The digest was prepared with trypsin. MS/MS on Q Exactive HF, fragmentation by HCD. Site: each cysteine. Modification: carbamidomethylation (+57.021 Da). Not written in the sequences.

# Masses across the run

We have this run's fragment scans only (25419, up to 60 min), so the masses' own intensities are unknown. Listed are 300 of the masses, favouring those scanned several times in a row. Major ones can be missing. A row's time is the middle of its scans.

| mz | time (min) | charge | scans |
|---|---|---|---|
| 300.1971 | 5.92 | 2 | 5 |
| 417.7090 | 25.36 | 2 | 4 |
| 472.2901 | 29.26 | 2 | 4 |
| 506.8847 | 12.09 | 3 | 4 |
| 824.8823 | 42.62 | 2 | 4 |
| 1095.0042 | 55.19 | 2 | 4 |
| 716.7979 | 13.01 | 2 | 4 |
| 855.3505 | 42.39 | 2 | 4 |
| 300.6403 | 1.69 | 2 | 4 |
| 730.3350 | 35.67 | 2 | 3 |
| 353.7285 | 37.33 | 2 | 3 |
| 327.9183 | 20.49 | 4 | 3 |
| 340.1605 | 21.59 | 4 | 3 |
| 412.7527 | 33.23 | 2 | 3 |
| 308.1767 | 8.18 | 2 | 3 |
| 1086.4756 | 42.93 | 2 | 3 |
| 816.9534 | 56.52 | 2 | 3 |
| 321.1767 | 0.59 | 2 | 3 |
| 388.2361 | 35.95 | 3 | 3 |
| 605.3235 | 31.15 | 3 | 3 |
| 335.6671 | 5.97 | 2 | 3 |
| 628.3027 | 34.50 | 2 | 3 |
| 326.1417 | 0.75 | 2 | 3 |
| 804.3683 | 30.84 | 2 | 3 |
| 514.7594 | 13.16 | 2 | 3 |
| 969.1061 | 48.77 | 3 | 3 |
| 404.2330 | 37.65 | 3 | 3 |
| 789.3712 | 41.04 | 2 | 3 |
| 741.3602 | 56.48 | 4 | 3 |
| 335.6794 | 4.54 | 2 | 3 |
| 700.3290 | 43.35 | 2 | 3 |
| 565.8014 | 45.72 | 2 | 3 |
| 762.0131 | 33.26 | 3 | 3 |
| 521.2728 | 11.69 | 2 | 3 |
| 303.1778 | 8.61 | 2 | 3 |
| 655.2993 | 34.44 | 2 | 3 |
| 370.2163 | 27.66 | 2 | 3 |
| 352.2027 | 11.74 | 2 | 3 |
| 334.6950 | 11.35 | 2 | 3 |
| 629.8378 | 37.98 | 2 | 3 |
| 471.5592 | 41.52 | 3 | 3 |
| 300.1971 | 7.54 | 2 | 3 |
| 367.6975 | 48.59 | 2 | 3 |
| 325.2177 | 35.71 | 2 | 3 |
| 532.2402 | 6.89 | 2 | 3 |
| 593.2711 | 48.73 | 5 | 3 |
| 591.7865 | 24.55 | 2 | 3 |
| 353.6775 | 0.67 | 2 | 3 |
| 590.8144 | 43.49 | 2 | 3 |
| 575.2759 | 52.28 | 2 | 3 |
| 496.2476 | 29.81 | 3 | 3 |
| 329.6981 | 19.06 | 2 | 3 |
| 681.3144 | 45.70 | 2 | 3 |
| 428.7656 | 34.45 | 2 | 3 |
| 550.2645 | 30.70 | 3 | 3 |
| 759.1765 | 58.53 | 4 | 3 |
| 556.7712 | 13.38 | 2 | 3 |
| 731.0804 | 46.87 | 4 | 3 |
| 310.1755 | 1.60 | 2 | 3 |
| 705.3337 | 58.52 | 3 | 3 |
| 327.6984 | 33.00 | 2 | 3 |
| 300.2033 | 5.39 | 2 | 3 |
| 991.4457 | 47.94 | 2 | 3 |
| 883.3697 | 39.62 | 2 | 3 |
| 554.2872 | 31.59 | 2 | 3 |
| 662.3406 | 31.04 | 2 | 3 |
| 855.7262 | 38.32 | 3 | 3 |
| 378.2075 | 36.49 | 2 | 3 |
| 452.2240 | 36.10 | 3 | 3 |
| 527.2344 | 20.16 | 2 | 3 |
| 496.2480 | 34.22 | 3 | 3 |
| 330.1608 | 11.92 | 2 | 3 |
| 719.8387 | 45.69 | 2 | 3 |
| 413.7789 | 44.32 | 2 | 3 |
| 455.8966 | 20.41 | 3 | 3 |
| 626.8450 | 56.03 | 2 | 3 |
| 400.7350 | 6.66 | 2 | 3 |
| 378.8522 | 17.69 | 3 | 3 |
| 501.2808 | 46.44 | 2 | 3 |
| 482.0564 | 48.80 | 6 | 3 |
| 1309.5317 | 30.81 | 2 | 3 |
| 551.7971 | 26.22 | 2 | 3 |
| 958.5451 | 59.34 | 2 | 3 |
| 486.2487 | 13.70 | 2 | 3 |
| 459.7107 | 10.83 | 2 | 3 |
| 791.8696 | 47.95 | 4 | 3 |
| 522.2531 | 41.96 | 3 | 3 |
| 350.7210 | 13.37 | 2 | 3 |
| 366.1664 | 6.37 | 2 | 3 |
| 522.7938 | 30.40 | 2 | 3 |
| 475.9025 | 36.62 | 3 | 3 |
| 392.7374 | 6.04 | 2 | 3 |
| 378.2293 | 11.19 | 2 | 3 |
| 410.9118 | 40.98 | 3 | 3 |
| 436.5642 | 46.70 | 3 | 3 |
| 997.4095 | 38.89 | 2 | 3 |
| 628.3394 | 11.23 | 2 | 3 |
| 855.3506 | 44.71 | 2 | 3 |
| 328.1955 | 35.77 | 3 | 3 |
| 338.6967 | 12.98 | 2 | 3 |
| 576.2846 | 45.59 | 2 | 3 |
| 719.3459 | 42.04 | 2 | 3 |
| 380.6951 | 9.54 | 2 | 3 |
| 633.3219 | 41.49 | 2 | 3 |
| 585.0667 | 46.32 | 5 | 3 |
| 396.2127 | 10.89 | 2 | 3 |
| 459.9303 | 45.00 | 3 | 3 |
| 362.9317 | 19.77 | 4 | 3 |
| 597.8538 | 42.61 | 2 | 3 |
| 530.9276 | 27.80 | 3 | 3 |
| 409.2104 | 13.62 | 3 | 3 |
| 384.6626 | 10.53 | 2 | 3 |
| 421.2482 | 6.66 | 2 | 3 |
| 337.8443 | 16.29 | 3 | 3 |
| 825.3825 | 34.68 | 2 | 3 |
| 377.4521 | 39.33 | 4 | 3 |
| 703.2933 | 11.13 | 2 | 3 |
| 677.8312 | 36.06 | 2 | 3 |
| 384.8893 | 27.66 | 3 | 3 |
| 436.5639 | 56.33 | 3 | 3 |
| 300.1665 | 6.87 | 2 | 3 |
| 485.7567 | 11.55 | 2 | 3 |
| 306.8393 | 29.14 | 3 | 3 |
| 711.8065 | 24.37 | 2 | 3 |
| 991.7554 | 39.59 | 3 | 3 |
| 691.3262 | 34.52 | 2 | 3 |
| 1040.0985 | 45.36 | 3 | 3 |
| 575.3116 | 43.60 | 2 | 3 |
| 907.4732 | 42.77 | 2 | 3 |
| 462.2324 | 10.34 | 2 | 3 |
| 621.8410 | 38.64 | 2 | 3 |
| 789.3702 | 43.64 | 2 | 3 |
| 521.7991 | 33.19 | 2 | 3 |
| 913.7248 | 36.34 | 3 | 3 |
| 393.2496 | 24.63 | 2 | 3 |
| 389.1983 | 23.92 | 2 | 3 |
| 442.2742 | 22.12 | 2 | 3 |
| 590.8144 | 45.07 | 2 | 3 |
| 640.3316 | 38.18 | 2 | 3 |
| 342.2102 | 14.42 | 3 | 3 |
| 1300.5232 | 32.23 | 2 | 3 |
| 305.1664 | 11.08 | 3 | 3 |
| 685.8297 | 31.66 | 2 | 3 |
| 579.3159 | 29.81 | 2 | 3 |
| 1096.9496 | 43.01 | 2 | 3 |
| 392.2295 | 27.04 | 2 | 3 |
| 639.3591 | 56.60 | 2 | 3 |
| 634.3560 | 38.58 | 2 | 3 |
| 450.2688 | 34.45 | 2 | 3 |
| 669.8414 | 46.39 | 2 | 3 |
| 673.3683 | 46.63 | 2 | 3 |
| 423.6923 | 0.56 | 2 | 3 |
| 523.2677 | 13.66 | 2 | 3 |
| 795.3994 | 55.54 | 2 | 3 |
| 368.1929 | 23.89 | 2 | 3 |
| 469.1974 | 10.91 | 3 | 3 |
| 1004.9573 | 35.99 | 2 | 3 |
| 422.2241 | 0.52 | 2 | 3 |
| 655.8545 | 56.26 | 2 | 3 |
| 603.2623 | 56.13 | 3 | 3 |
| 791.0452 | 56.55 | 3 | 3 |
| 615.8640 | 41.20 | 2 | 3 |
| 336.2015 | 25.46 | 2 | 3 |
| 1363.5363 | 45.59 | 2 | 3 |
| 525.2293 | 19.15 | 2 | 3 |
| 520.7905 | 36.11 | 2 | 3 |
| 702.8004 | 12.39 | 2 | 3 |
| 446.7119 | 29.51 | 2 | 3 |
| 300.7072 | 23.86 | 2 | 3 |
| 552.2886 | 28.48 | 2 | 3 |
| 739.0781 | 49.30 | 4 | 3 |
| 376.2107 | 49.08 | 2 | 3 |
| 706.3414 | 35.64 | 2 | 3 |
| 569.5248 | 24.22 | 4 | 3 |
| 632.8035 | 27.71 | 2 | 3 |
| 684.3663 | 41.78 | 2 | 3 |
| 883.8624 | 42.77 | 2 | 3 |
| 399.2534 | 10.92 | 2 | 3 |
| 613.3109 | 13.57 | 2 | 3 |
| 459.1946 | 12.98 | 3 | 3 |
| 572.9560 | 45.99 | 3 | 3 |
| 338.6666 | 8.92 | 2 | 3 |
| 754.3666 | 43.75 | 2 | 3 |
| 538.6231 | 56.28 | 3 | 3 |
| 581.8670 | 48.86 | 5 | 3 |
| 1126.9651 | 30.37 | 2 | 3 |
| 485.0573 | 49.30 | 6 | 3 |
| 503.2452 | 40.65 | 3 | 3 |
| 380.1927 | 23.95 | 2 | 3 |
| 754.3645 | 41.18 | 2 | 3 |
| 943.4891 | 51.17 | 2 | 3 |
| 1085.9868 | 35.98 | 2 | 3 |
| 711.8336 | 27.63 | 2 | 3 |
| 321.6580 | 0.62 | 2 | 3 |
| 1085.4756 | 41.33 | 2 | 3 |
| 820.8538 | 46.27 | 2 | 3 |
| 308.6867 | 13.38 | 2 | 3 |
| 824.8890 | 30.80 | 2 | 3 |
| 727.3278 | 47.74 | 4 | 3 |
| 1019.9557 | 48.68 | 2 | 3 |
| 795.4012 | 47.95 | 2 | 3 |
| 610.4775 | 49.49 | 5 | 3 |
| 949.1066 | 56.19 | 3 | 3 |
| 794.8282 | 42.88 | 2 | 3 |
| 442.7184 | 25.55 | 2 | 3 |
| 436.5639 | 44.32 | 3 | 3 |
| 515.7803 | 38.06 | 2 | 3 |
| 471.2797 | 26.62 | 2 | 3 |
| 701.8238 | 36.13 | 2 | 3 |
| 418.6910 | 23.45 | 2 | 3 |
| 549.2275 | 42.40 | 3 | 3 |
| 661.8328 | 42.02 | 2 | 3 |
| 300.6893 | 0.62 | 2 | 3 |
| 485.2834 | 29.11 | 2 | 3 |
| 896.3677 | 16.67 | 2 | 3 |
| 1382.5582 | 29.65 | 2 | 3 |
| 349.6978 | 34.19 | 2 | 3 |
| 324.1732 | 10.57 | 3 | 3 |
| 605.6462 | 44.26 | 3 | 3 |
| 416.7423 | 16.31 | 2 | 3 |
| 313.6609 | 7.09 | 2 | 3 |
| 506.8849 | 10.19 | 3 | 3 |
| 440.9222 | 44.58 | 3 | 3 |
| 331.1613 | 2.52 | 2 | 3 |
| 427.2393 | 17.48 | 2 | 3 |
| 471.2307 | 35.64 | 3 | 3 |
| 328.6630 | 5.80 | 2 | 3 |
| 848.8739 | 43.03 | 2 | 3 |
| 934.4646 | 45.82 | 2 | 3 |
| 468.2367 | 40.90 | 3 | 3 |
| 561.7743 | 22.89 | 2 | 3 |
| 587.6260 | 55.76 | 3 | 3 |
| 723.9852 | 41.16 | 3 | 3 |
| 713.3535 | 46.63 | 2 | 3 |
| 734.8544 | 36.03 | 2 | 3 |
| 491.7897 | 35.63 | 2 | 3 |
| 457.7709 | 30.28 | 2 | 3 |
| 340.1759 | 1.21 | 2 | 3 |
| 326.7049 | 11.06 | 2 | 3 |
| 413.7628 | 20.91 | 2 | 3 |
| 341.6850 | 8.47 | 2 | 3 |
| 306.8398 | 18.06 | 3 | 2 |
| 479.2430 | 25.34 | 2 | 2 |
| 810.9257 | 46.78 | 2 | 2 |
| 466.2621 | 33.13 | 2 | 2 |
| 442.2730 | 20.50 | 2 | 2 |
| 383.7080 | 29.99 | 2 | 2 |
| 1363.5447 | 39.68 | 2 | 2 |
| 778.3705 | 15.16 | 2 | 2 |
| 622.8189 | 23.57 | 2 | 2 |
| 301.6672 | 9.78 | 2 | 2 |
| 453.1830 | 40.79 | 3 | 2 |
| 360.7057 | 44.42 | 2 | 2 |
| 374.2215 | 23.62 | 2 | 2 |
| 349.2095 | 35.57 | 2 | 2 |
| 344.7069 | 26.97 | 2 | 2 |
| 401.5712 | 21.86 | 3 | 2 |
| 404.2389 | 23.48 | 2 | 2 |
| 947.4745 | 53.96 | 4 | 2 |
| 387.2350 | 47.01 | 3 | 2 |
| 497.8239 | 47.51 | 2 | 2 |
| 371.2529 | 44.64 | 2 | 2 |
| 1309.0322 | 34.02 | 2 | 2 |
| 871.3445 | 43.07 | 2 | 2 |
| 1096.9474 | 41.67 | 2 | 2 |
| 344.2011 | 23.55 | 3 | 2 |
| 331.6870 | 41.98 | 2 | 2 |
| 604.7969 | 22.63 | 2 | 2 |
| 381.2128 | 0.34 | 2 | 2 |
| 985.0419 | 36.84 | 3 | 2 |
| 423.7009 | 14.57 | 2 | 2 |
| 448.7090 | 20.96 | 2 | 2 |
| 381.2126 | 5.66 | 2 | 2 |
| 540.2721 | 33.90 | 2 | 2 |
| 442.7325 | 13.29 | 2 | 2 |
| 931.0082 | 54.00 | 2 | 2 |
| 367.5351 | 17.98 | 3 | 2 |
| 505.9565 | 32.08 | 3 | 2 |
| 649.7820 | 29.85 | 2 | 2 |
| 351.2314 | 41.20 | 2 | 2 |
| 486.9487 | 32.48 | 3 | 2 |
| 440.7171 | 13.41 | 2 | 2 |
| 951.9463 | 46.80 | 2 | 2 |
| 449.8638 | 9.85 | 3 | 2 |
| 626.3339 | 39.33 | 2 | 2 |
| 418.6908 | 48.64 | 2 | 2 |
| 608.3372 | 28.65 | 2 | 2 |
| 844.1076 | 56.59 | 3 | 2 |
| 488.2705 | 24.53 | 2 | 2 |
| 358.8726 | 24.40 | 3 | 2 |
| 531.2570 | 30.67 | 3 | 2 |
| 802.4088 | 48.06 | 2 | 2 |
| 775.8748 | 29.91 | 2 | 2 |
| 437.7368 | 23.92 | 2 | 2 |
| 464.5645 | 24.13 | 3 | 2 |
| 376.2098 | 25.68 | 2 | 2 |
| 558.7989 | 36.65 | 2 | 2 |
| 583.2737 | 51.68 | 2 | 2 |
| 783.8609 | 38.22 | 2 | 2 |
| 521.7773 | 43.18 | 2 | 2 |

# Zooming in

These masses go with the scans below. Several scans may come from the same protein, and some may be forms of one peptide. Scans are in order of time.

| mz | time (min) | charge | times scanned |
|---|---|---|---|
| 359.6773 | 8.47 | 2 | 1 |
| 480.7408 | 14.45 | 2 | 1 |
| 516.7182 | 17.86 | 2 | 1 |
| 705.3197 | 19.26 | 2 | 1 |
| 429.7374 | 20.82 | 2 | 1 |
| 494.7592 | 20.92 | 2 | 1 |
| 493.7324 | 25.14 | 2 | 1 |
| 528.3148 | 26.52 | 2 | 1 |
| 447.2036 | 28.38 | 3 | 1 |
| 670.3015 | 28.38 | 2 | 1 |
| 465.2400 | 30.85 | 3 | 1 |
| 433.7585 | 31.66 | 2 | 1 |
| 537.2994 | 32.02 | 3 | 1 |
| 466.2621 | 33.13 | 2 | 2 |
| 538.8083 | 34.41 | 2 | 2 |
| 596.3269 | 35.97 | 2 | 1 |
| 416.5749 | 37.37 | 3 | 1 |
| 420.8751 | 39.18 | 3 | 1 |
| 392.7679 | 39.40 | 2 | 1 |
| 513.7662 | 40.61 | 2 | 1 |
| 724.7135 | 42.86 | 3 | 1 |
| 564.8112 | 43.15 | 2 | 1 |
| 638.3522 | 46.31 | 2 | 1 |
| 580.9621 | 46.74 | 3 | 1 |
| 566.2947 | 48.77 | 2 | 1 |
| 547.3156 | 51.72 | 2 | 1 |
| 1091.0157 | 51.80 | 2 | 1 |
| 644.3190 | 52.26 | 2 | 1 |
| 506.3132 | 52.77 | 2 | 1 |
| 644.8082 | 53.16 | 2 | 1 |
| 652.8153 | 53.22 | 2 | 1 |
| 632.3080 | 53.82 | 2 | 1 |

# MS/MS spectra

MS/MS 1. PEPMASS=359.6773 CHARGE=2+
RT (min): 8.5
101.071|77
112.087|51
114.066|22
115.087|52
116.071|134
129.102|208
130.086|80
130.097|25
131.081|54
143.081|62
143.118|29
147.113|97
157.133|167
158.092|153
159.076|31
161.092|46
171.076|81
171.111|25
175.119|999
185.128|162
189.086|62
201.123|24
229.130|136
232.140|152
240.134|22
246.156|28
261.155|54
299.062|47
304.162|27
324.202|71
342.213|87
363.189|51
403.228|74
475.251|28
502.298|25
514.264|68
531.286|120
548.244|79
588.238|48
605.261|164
Rank 1: LGNSDGR
Probability: 0.90
Annotated peaks: 112.09: imm. R-NH3, 143.12: a2, 158.09: y1-NH3, 171.11: b2, 175.12: y1, 232.14: y2, 548.24: y5, 588.24: y6-NH3, 605.26: y6

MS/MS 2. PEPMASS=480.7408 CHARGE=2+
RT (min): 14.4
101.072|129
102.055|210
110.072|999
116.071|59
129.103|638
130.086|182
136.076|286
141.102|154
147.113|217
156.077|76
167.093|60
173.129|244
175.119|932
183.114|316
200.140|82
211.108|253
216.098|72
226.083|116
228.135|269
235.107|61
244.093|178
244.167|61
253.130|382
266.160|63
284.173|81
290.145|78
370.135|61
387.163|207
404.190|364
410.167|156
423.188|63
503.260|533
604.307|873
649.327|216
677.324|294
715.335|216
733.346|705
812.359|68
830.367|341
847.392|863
Rank 1: INETVNDR
Probability: 0.99
Annotated peaks: 102.06: imm. E, 175.12: y1, 200.14: a2, 211.11: b2-NH3, 216.10: NE-CO internal, 226.08: NE-H2O internal, 228.14: b2, 244.09: NE internal, 290.15: y2, 387.16: y3-NH3, 404.19: y3, 503.26: y4, 604.31: y5, 715.34: y6-H2O, 733.35: y6, 830.37: y7-NH3, 847.39: y7

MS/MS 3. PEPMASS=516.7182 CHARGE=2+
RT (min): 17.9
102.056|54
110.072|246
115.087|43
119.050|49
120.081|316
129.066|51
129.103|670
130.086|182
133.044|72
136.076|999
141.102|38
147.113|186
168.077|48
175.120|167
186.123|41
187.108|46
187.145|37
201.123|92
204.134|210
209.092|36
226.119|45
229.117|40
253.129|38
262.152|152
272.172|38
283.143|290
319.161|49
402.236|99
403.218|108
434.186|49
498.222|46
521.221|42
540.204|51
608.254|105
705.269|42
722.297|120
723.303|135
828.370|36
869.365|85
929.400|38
Rank 1: YFNSSDDGK
Probability: 0.99
Annotated peaks: 120.08: imm. F, 129.10: y1-H2O, 130.09: y1-NH3, 136.08: imm. Y, 147.11: y1, 186.12: y2-H2O, 187.11: y2-NH3, 204.13: y2, 283.14: a2, 319.16: y3, 434.19: y4, 521.22: y5, 608.25: y6, 705.27: y7-NH3, 722.30: y7, 869.37: y8

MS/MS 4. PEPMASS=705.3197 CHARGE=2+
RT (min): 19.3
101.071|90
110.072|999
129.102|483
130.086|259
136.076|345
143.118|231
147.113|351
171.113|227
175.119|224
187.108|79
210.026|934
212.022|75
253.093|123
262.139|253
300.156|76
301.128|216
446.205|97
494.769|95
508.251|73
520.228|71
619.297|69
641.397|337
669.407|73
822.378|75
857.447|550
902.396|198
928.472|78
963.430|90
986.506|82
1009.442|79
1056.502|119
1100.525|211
Rank 1: VAEAHAENYYDK
Probability: 0.99
Annotated peaks: 110.07: imm. H, 129.10: y1-H2O, 130.09: y1-NH3, 136.08: imm. Y, 143.12: a2, 147.11: y1, 171.11: b2, 262.14: y2, 300.16: b3, 508.25: b5, 520.23: y8^2+, 822.38: b8, 902.40: y7

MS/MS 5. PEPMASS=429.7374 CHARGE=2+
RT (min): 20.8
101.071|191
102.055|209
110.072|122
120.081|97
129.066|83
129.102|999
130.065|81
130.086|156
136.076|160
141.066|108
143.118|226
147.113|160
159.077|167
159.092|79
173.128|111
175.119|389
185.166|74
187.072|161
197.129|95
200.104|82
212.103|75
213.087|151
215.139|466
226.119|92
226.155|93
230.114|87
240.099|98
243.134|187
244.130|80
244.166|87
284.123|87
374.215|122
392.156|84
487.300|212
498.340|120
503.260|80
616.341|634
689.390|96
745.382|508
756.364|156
Rank 1: IEEIQAR
Probability: 0.50
Other contenders: LEELQAR (confidence 0.50)
From: NADH-cytochrome b5 reductase 1 (CYB5R1, Q9UHQ9)
Annotated peaks (best match): 101.07: imm. Q, 102.06: imm. E, 175.12: y1, 215.14: a2, 243.13: b2, 374.22: y3, 487.30: y4, 616.34: y5, 745.38: y6

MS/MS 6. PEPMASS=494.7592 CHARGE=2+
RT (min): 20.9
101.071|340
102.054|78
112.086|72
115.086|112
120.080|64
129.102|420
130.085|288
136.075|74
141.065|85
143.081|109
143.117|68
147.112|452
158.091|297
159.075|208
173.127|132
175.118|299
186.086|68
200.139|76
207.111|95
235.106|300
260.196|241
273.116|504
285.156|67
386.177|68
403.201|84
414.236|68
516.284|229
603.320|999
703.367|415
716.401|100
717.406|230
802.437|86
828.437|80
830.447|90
Rank 1: TGNISINNR
Probability: 0.99
Annotated peaks: 112.09: imm. R-NH3, 141.07: b2-H2O, 158.09: y1-NH3, 159.08: b2, 175.12: y1, 273.12: b3, 285.16: GNI internal, 386.18: y3-NH3, 403.20: y3, 516.28: y4, 603.32: y5, 716.40: y6, 830.45: y7

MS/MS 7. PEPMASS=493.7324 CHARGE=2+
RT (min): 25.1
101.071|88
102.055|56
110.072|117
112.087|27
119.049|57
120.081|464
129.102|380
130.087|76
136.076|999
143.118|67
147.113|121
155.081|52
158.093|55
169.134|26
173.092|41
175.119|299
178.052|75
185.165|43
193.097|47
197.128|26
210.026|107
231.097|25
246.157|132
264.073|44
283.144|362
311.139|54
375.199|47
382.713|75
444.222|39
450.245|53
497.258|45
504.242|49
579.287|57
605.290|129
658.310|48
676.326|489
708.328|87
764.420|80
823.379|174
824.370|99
Rank 1: YFATEEAR
Probability: 0.99
Annotated peaks: 102.06: imm. E, 112.09: imm. R-NH3, 120.08: imm. F, 136.08: imm. Y, 155.08: AT-H2O internal, 158.09: y1-NH3, 173.09: AT internal, 175.12: y1, 231.10: TE internal, 246.16: y2, 283.14: a2, 311.14: b2, 375.20: y3, 504.24: y4, 605.29: y5, 658.31: y6-H2O, 676.33: y6

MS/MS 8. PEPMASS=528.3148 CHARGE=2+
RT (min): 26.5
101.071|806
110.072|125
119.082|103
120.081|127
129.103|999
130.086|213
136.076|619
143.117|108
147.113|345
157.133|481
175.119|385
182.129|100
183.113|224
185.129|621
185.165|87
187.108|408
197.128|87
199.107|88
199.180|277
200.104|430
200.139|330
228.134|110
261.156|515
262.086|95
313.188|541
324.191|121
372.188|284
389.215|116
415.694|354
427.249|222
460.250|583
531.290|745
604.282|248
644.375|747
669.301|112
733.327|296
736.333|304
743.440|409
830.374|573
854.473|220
Rank 1: LAQVLAAQNK
Probability: 0.99
Annotated peaks: 101.07: imm. Q, 129.10: y1-H2O, 130.09: y1-NH3, 147.11: y1, 157.13: a2, 185.13: b2, 200.10: AQ internal, 200.14: QV-CO internal, 228.13: QV internal, 261.16: y2, 313.19: b3, 372.19: y3-NH3, 389.22: y3, 460.25: y4, 531.29: y5, 644.38: y6, 743.44: y7, 854.47: y8-NH3

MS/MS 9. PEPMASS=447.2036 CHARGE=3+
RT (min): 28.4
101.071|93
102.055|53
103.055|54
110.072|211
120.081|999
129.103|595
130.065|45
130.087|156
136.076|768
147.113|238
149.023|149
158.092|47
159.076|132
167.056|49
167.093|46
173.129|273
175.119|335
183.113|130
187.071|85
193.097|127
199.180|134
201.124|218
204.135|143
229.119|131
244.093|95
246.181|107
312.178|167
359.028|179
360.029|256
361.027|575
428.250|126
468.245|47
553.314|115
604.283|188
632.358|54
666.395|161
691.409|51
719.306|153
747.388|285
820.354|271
Rank 1: LDAGYTDYEHR
Probability: 0.99
Annotated peaks: 102.06: imm. E, 110.07: imm. H, 136.08: imm. Y, 158.09: y1-NH3, 175.12: y1, 201.12: a2, 229.12: b2, 244.09: DAG internal, 312.18: y2, 604.28: y4, 719.31: y5, 820.35: y6

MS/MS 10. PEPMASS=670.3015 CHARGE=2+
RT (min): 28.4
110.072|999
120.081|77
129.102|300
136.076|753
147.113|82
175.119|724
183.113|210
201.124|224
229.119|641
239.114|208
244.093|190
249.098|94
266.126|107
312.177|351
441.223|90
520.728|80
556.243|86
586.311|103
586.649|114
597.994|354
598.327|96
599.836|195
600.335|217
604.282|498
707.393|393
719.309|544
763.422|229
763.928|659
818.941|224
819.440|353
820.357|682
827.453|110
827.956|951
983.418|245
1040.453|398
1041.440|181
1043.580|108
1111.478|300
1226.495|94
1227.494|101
The same neutral mass as scan 9, at another charge and at about the same time. The peaks in common include scan 9's b2, y1, y2, y4, y5 and y6.
Rank 1: LDAGYTDYEHR
Probability: 0.99
Annotated peaks: 110.07: imm. H, 136.08: imm. Y, 175.12: y1, 201.12: a2, 229.12: b2, 244.09: DAG internal, 312.18: y2, 441.22: y3, 520.73: y8^2+, 556.24: y9^2+, 604.28: y4, 719.31: y5, 820.36: y6, 983.42: y7, 1040.45: y8, 1111.48: y9, 1226.50: y10, 1227.49: y10 iso1

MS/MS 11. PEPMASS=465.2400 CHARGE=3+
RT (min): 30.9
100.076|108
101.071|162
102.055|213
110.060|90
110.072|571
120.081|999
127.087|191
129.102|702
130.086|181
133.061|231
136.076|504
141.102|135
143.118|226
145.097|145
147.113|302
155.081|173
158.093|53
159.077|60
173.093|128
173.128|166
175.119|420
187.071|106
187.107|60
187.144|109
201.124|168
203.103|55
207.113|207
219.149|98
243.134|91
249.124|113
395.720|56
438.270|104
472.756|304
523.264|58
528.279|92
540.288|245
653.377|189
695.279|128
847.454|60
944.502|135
Rank 1: ATFEPGHLHVER selected as M+1
Probability: 0.99
Annotated peaks: 102.06: imm. E, 110.07: imm. H, 120.08: imm. F, 145.10: a2, 155.08: b2-H2O, 158.09: y1-NH3, 173.09: b2, 175.12: y1, 249.12: TF internal, 395.72: y6^2+, 472.76: y8^2+, 523.26: y4-NH3, 528.28: y9-H2O^2+, 540.29: y4, 653.38: y5, 847.45: y7, 944.50: y8

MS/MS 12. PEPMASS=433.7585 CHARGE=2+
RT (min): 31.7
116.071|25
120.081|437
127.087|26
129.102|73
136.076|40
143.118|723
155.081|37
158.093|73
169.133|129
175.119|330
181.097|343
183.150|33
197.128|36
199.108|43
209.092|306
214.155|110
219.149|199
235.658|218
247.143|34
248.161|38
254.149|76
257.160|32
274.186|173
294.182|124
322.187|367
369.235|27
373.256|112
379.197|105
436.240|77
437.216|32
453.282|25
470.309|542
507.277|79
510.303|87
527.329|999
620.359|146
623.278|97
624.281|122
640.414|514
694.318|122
Rank 1: EPLGPVVR
Probability: 0.99
Annotated peaks: 127.09: GP-CO internal, 155.08: GP internal, 158.09: y1-NH3, 169.13: PV-CO internal, 175.12: y1, 197.13: PV internal, 199.11: a2, 209.09: b2-H2O, 235.66: y4^2+, 254.15: GPV internal, 257.16: y2-NH3, 274.19: y2, 369.24: y7^2+, 373.26: y3, 379.20: b4-H2O, 453.28: y4-NH3, 470.31: y4, 510.30: y5-NH3, 527.33: y5, 640.41: y6

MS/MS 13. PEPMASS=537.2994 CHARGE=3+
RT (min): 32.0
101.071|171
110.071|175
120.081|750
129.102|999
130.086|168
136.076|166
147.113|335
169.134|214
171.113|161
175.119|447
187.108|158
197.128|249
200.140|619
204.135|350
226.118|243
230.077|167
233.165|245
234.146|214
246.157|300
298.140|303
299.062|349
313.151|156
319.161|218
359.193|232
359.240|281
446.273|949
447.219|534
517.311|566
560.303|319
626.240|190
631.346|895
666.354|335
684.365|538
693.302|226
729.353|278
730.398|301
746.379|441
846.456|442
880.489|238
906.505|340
Rank 1: GSVKPNTPVVAIGADGK
Probability: 0.99
Annotated peaks: 129.10: y1-H2O, 130.09: y1-NH3, 147.11: y1, 187.11: y2-NH3, 204.14: y2, 226.12: b3-H2O, 313.15: PNT internal, 319.16: y3, 447.22: y5, 560.30: y6, 631.35: y7, 666.35: b7-H2O, 684.37: b7, 880.49: b9

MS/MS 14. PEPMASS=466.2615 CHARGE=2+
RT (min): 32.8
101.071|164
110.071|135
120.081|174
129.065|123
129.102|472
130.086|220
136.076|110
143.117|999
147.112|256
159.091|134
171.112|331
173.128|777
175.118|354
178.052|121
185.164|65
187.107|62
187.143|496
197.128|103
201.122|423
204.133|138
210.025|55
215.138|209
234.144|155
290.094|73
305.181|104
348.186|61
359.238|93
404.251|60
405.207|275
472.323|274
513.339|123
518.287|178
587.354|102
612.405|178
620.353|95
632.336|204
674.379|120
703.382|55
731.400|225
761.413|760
Rank 1: AVSSDLALR
Probability: 0.99
Annotated peaks: 143.12: a2, 171.11: b2, 175.12: y1, 359.24: y3, 472.32: y4, 587.35: y5, 674.38: y6, 761.41: y7

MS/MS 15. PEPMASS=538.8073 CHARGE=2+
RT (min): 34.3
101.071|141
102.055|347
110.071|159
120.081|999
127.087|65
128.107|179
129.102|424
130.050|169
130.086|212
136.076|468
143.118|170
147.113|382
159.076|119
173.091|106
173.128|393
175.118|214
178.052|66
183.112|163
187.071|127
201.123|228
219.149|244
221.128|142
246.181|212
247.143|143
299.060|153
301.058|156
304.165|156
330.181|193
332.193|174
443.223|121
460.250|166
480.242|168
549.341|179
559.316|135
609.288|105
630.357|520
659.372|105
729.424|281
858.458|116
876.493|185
Rank 1: VTFVAVQGQK
Probability: 0.99
Annotated peaks: 101.07: imm. Q, 120.08: imm. F, 129.10: y1-H2O, 130.09: y1-NH3, 147.11: y1, 173.13: a2, 183.11: b2-H2O, 201.12: b2, 219.15: FV-CO internal, 247.14: FV internal, 330.18: b3-H2O, 332.19: y3, 443.22: y4-NH3, 460.25: y4, 559.32: y5, 630.36: y6, 729.42: y7, 876.49: y8

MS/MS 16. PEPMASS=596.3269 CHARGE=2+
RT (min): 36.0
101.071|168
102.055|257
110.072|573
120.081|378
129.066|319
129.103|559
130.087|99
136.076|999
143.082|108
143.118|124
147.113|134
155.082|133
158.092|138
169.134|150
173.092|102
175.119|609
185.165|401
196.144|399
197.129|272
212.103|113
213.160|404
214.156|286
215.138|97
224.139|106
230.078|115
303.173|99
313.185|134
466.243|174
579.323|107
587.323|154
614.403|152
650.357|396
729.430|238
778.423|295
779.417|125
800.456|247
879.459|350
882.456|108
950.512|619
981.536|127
Rank 1: QLATQALYQR
Probability: 0.99
Annotated peaks: 101.07: a1, 136.08: imm. Y, 155.08: AT-H2O internal, 158.09: y1-NH3, 173.09: AT internal, 175.12: y1, 214.16: a2, 224.14: b2-H2O, 303.17: y2, 313.19: b3, 466.24: y3, 579.32: y4, 587.32: prec-H2O^2+, 650.36: y5, 778.42: y6, 879.46: y7, 950.51: y8

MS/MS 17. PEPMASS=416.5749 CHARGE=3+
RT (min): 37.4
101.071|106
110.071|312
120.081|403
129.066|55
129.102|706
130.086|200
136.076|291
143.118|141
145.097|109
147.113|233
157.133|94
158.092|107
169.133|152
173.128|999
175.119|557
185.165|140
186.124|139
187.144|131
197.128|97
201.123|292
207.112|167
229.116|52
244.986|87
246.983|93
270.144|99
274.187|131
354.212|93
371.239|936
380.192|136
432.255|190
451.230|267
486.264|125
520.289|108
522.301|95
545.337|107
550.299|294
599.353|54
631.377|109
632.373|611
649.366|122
Rank 1: LEHAVVLDPVR
Probability: 0.99
Annotated peaks: 110.07: imm. H, 158.09: y1-NH3, 175.12: y1, 186.12: y3^2+, 274.19: y2, 354.21: y3-NH3, 371.24: y3, 380.19: b3, 451.23: b4, 486.26: y4, 522.30: a5, 550.30: b5, 599.35: y5, 649.37: b6

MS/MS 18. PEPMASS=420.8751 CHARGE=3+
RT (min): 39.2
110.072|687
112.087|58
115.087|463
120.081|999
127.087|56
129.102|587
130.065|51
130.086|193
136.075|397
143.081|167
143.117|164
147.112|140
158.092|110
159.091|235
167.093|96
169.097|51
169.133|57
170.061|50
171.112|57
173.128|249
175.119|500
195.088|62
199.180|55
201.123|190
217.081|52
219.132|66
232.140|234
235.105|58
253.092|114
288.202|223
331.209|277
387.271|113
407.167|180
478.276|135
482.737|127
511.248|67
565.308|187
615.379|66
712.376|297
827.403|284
Rank 1: AAPGHDFSFVGR
Probability: 0.99
Annotated peaks: 110.07: imm. H, 112.09: imm. R-NH3, 115.09: a2, 120.08: imm. F, 143.08: b2, 158.09: y1-NH3, 167.09: GH-CO internal, 169.10: AP internal, 175.12: y1, 195.09: GH internal, 232.14: y2, 235.11: FS internal, 253.09: HD internal, 331.21: y3, 407.17: PGHD internal, 478.28: y4, 482.74: y8^2+, 511.25: y9^2+, 565.31: y5, 712.38: y6, 827.40: y7

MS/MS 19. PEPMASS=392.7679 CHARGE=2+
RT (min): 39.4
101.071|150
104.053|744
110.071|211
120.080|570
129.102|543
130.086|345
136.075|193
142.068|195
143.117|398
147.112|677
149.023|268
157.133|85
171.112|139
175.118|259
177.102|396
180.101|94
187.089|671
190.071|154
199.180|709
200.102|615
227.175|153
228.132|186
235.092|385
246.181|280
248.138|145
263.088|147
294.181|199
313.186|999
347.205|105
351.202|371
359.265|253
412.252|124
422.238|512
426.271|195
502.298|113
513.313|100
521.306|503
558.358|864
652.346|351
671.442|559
Rank 1: ILAQLVK
Probability: 0.80
Annotated peaks: 101.07: imm. Q, 129.10: y1-H2O, 130.09: y1-NH3, 147.11: y1, 199.18: a2, 227.18: b2, 246.18: y2, 313.19: LAQ internal, 359.27: y3, 412.25: AQLV internal, 426.27: b4, 558.36: y5, 671.44: y6
Likely also present: MMVAGFK, charge 2, m/z 392.20; its peaks: 263.09: b2, 294.18: y2, 351.20: y3, 422.24: y4, 521.31: y5, 652.35: y6

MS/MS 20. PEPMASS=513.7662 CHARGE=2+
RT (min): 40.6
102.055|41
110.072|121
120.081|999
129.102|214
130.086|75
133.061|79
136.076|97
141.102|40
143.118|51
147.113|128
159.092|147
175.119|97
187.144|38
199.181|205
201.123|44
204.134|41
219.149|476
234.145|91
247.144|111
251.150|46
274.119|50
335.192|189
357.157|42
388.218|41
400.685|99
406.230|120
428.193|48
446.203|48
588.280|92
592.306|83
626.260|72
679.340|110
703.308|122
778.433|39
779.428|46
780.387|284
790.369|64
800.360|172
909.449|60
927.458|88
Rank 1: VFTSWATSK
Probability: 0.99
Annotated peaks: 120.08: imm. F, 129.10: y1-H2O, 130.09: y1-NH3, 147.11: y1, 159.09: imm. W, 219.15: a2, 234.15: y2, 247.14: b2, 274.12: SW internal, 335.19: y3, 388.22: y4-H2O, 406.23: y4, 446.20: TSWA internal, 592.31: y5, 679.34: y6, 780.39: y7, 909.45: y8-H2O, 927.46: y8

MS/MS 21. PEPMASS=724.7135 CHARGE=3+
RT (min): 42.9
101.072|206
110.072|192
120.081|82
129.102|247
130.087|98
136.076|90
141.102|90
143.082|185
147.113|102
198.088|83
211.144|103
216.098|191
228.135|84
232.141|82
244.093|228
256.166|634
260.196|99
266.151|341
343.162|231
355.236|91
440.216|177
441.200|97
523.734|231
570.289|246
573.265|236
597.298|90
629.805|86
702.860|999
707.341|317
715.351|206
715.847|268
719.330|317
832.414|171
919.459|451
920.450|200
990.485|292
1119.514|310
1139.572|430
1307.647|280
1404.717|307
Rank 1: AALVQDVAPPAPEQDSSHVLK
Probability: 0.90
Annotated peaks: 101.07: imm. Q, 110.07: imm. H, 129.10: y1-H2O, 130.09: y1-NH3, 143.08: b2, 147.11: y1, 216.10: QD-CO internal, 228.14: VQ internal, 244.09: QD internal, 256.17: b3, 260.20: y2, 266.15: APP internal, 343.16: VQD internal, 355.24: b4, 570.29: y10^2+, 597.30: y11-NH3^2+, 702.86: y13^2+, 1139.57: y10, 1404.72: y13

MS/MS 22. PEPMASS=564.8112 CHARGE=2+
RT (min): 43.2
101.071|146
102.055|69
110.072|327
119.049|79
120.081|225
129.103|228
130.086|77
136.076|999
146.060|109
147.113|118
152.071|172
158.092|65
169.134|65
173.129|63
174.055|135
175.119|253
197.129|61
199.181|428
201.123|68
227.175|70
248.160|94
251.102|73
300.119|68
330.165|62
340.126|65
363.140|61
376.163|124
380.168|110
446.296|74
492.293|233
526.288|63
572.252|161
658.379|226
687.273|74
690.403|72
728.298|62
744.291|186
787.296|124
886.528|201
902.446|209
Rank 1: LLDEPDSVIK
Probability: 0.90
Annotated peaks: 102.06: imm. E, 129.10: y1-H2O, 130.09: y1-NH3, 147.11: y1, 199.18: a2, 227.18: b2, 446.30: y4, 658.38: y6, 902.45: y8

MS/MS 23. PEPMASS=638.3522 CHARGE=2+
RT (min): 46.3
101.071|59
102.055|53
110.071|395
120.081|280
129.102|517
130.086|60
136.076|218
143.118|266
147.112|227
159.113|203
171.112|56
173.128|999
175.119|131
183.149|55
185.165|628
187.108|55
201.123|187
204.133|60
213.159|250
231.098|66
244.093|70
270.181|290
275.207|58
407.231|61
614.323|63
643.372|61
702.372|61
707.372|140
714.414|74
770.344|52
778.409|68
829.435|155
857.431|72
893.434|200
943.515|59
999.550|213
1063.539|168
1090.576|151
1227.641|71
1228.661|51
Rank 1: IVGIDAGSGVM[+15.9949]LK
Probability: 0.99
Annotated peaks: 129.10: y1-H2O, 130.09: y1-NH3, 147.11: y1, 185.17: a2, 213.16: b2, 244.09: DAG internal, 270.18: b3, 407.23: y3, 643.37: y7-CH4SO, 707.37: y7, 714.41: y8-CH4SO, 778.41: y8, 829.44: y9-CH4SO, 893.43: y9, 999.55: y11-CH4SO, 1063.54: y11

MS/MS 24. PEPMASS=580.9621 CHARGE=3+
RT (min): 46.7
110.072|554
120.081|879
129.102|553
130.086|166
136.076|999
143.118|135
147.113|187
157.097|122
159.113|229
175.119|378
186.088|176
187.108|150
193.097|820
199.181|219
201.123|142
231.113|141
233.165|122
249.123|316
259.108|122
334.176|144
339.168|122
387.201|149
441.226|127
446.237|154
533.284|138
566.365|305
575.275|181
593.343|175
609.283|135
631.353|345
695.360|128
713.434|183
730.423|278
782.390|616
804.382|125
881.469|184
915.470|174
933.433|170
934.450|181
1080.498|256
Rank 1: EFGVELNAVSATGPHGR
Probability: 0.90
Annotated peaks: 110.07: imm. H, 120.08: imm. F, 175.12: y1, 249.12: a2, 259.11: b2-H2O, 695.36: y7, 782.39: y8, 881.47: y9
Likely also present: GYGFVHFETQEAAER, charge 3, m/z 580.94; its peaks: 446.24: y4, 575.28: y5, 804.38: y7, 933.43: y8, 1080.50: y9

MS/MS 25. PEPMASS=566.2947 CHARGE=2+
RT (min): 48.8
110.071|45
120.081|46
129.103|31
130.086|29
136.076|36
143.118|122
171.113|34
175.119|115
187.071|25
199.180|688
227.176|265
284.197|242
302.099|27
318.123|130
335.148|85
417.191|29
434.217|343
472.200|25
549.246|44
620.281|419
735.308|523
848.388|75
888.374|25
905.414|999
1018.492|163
Rank 1: ILGIDADVCR
Probability: 0.99
Annotated peaks: 143.12: LG-CO internal, 171.11: LG internal, 175.12: y1, 187.07: DA internal, 199.18: a2, 227.18: b2, 284.20: b3, 302.10: DAD internal, 318.12: y2-NH3, 335.15: y2, 417.19: y3-NH3, 434.22: y3, 549.25: y4, 620.28: y5, 735.31: y6, 848.39: y7, 905.41: y8, 1018.49: y9

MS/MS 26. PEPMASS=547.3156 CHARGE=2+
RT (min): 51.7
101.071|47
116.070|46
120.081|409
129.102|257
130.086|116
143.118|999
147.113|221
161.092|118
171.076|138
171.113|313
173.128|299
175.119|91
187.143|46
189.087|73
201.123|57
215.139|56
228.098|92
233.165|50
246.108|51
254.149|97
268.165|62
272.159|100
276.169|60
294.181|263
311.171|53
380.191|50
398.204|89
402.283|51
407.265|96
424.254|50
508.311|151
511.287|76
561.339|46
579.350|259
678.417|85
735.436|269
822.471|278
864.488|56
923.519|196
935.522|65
Rank 1: GLTSGVATLFK
Probability: 0.99
Annotated peaks: 120.08: imm. F, 129.10: y1-H2O, 130.09: y1-NH3, 143.12: a2, 147.11: y1, 161.09: TS-CO internal, 171.08: TS-H2O internal, 171.11: b2, 187.14: LT-CO internal, 189.09: TS internal, 215.14: LT internal, 228.10: TSG-H2O internal, 246.11: TSG internal, 254.15: b3-H2O, 272.16: b3, 276.17: y2-H2O, 294.18: y2, 398.20: b5-H2O, 407.27: y3, 508.31: y4, 561.34: y5-H2O, 579.35: y5, 678.42: y6, 735.44: y7, 822.47: y8, 923.52: y9

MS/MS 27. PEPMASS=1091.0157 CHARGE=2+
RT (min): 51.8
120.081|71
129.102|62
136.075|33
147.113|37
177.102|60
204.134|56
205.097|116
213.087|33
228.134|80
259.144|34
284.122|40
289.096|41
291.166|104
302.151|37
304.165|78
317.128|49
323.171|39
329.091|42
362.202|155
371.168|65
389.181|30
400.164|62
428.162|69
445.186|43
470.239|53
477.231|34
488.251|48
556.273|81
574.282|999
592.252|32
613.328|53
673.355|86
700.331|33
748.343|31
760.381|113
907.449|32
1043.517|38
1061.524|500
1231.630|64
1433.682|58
Rank 1: GFVQCGVSDGLPGFSVPDASGK
Probability: 0.99
Annotated peaks: 120.08: imm. F, 129.10: y1-H2O, 147.11: y1, 177.10: a2, 204.13: y2, 205.10: b2, 213.09: PD internal, 228.13: VQ internal, 284.12: PDA internal, 289.10: QC internal, 291.17: y3, 302.15: PGF internal, 304.17: b3, 317.13: CGV internal, 362.20: y4, 389.18: PGFS internal, 445.19: VQCG internal, 477.23: y5, 488.25: PGFSV internal, 556.27: y6-H2O, 574.28: y6, 592.25: b5, 673.36: y7, 748.34: b7, 760.38: y8, 907.45: y9, 1043.52: y11-H2O, 1061.52: y11, 1231.63: y13, 1433.68: y15

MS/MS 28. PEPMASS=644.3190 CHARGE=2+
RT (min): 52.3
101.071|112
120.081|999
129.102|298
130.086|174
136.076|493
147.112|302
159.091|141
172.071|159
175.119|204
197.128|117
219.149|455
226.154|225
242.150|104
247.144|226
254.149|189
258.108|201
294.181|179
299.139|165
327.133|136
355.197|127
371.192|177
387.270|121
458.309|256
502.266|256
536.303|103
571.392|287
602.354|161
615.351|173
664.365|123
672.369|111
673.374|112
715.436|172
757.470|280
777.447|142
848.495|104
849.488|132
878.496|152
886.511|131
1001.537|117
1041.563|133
Rank 1: NGDDEWLAIVR
Probability: 0.99
Annotated peaks: 159.09: imm. W, 172.07: b2, 175.12: y1, 387.27: y3, 458.31: y4, 571.39: y5, 757.47: y6, 886.51: y7, 1001.54: y8

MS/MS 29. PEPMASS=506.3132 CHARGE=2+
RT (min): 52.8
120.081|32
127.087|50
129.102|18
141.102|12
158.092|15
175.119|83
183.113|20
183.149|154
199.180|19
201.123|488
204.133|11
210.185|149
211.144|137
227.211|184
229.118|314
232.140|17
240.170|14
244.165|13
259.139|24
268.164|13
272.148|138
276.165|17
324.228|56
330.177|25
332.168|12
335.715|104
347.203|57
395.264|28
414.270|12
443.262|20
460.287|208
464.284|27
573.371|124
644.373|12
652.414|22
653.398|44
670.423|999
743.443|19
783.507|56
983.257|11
Rank 1: DLIPLLATR
Probability: 0.99
Annotated peaks: 158.09: y1-NH3, 175.12: y1, 183.15: IP-CO internal, 201.12: a2, 211.14: IP internal, 229.12: b2, 259.14: y2-NH3, 276.17: y2, 324.23: LIP internal, 330.18: y3-NH3, 335.72: y6^2+, 347.20: y3, 395.26: PLLA internal, 443.26: y4-NH3, 460.29: y4, 573.37: y5, 652.41: y6-H2O, 653.40: y6-NH3, 670.42: y6, 783.51: y7

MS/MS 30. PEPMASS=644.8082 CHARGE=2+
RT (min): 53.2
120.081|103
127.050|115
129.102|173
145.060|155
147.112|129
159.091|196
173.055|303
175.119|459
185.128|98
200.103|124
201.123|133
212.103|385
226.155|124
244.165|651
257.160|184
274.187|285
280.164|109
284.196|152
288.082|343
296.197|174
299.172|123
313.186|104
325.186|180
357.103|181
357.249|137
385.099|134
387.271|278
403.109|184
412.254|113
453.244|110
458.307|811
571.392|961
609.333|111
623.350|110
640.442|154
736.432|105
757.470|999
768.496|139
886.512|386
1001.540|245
Relative to scan 28, the neutral mass is about 0.98 Da heavier. The peaks in common include scan 28's y1, y3, y4, y5, y6, y7 and y8.
Rank 1: N[+0.9840]GDDEWLAIVR
Probability: 0.98
Annotated peaks: 145.06: a2, 159.09: imm. W, 173.06: b2, 175.12: y1, 185.13: LA internal, 257.16: y2-NH3, 274.19: y2, 284.20: AIV internal, 288.08: b3, 385.10: b4-H2O, 387.27: y3, 403.11: b4, 458.31: y4, 571.39: y5, 757.47: y6, 886.51: y7, 1001.54: y8

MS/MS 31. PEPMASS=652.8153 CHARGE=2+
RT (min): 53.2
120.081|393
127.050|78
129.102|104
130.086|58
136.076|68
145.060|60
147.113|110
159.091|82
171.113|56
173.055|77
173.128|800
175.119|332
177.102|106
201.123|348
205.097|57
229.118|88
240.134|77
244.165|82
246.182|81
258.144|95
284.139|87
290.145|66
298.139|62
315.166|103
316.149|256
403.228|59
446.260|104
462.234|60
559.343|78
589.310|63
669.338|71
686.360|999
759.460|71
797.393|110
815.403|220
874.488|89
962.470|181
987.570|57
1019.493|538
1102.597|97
Rank 1: N[+0.9840]GLGFEPWLDR
Probability: 0.98
Annotated peaks: 120.08: imm. F, 145.06: a2, 159.09: imm. W, 171.11: GL internal, 173.06: b2, 175.12: y1, 177.10: GF-CO internal, 201.12: LD-CO internal, 205.10: GF internal, 229.12: LD internal, 258.14: a3, 284.14: PW internal, 290.15: y2, 403.23: y3, 589.31: y4, 669.34: y5-NH3, 686.36: y5, 797.39: y6-H2O, 815.40: y6, 962.47: y7, 1019.49: y8

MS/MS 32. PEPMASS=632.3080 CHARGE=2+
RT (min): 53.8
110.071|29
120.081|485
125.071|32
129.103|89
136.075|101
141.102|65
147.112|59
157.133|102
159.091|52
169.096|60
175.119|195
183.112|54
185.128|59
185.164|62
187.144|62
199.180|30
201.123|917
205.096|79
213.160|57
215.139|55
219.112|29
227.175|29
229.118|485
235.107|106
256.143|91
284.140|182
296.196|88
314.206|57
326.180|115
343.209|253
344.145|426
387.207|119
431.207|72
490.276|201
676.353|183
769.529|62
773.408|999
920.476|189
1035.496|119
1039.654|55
Rank 1: DLDFPWFPAR
Probability: 0.99
Annotated peaks: 120.08: imm. F, 141.10: PA-CO internal, 159.09: imm. W, 169.10: PA internal, 175.12: y1, 201.12: a2, 229.12: b2, 256.14: PW-CO internal, 284.14: PW internal, 326.18: y3-NH3, 343.21: y3, 344.15: b3, 387.21: y6^2+, 431.21: FPW internal, 490.28: y4, 676.35: y5, 773.41: y6, 920.48: y7, 1035.50: y8

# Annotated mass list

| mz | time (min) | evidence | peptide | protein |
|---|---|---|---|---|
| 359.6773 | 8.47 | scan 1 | LGNSDGR | - |
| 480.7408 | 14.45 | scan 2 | INETVNDR | - |
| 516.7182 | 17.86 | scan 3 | YFNSSDDGK | - |
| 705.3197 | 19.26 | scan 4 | VAEAHAENYYDK | - |
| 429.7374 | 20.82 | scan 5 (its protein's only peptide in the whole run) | IEEIQAR (I or L uncertain) | CYB5R1 (rests on one peptide) |
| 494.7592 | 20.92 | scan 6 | TGNISINNR | - |
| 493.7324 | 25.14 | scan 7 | YFATEEAR | - |
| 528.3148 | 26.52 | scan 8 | LAQVLAAQNK | - |
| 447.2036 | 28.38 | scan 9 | LDAGYTDYEHR | - |
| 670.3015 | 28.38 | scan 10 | LDAGYTDYEHR | - |
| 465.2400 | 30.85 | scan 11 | ATFEPGHLHVER selected as M+1 | - |
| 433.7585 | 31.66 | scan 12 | EPLGPVVR | - |
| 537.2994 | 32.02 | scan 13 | GSVKPNTPVVAIGADGK | - |
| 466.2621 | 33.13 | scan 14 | AVSSDLALR | - |
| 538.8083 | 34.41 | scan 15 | VTFVAVQGQK | - |
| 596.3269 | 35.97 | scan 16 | QLATQALYQR | - |
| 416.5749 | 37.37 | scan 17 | LEHAVVLDPVR | - |
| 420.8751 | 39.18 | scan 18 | AAPGHDFSFVGR | - |
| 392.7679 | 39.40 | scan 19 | ILAQLVK (uncertain) | - |
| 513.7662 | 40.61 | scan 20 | VFTSWATSK | - |
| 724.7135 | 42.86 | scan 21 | AALVQDVAPPAPEQDSSHVLK | - |
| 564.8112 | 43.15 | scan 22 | LLDEPDSVIK | - |
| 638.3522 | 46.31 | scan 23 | IVGIDAGSGVM[+15.9949]LK | - |
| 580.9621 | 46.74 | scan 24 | EFGVELNAVSATGPHGR | - |
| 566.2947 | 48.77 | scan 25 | ILGIDADVCR | - |
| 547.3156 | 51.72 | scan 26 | GLTSGVATLFK | - |
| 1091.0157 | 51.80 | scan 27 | GFVQCGVSDGLPGFSVPDASGK | - |
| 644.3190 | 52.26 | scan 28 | NGDDEWLAIVR | - |
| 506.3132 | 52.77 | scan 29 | DLIPLLATR | - |
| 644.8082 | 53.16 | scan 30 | N[+0.9840]GDDEWLAIVR | - |
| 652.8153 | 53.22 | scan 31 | N[+0.9840]GLGFEPWLDR | - |
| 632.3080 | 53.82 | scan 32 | DLDFPWFPAR | - |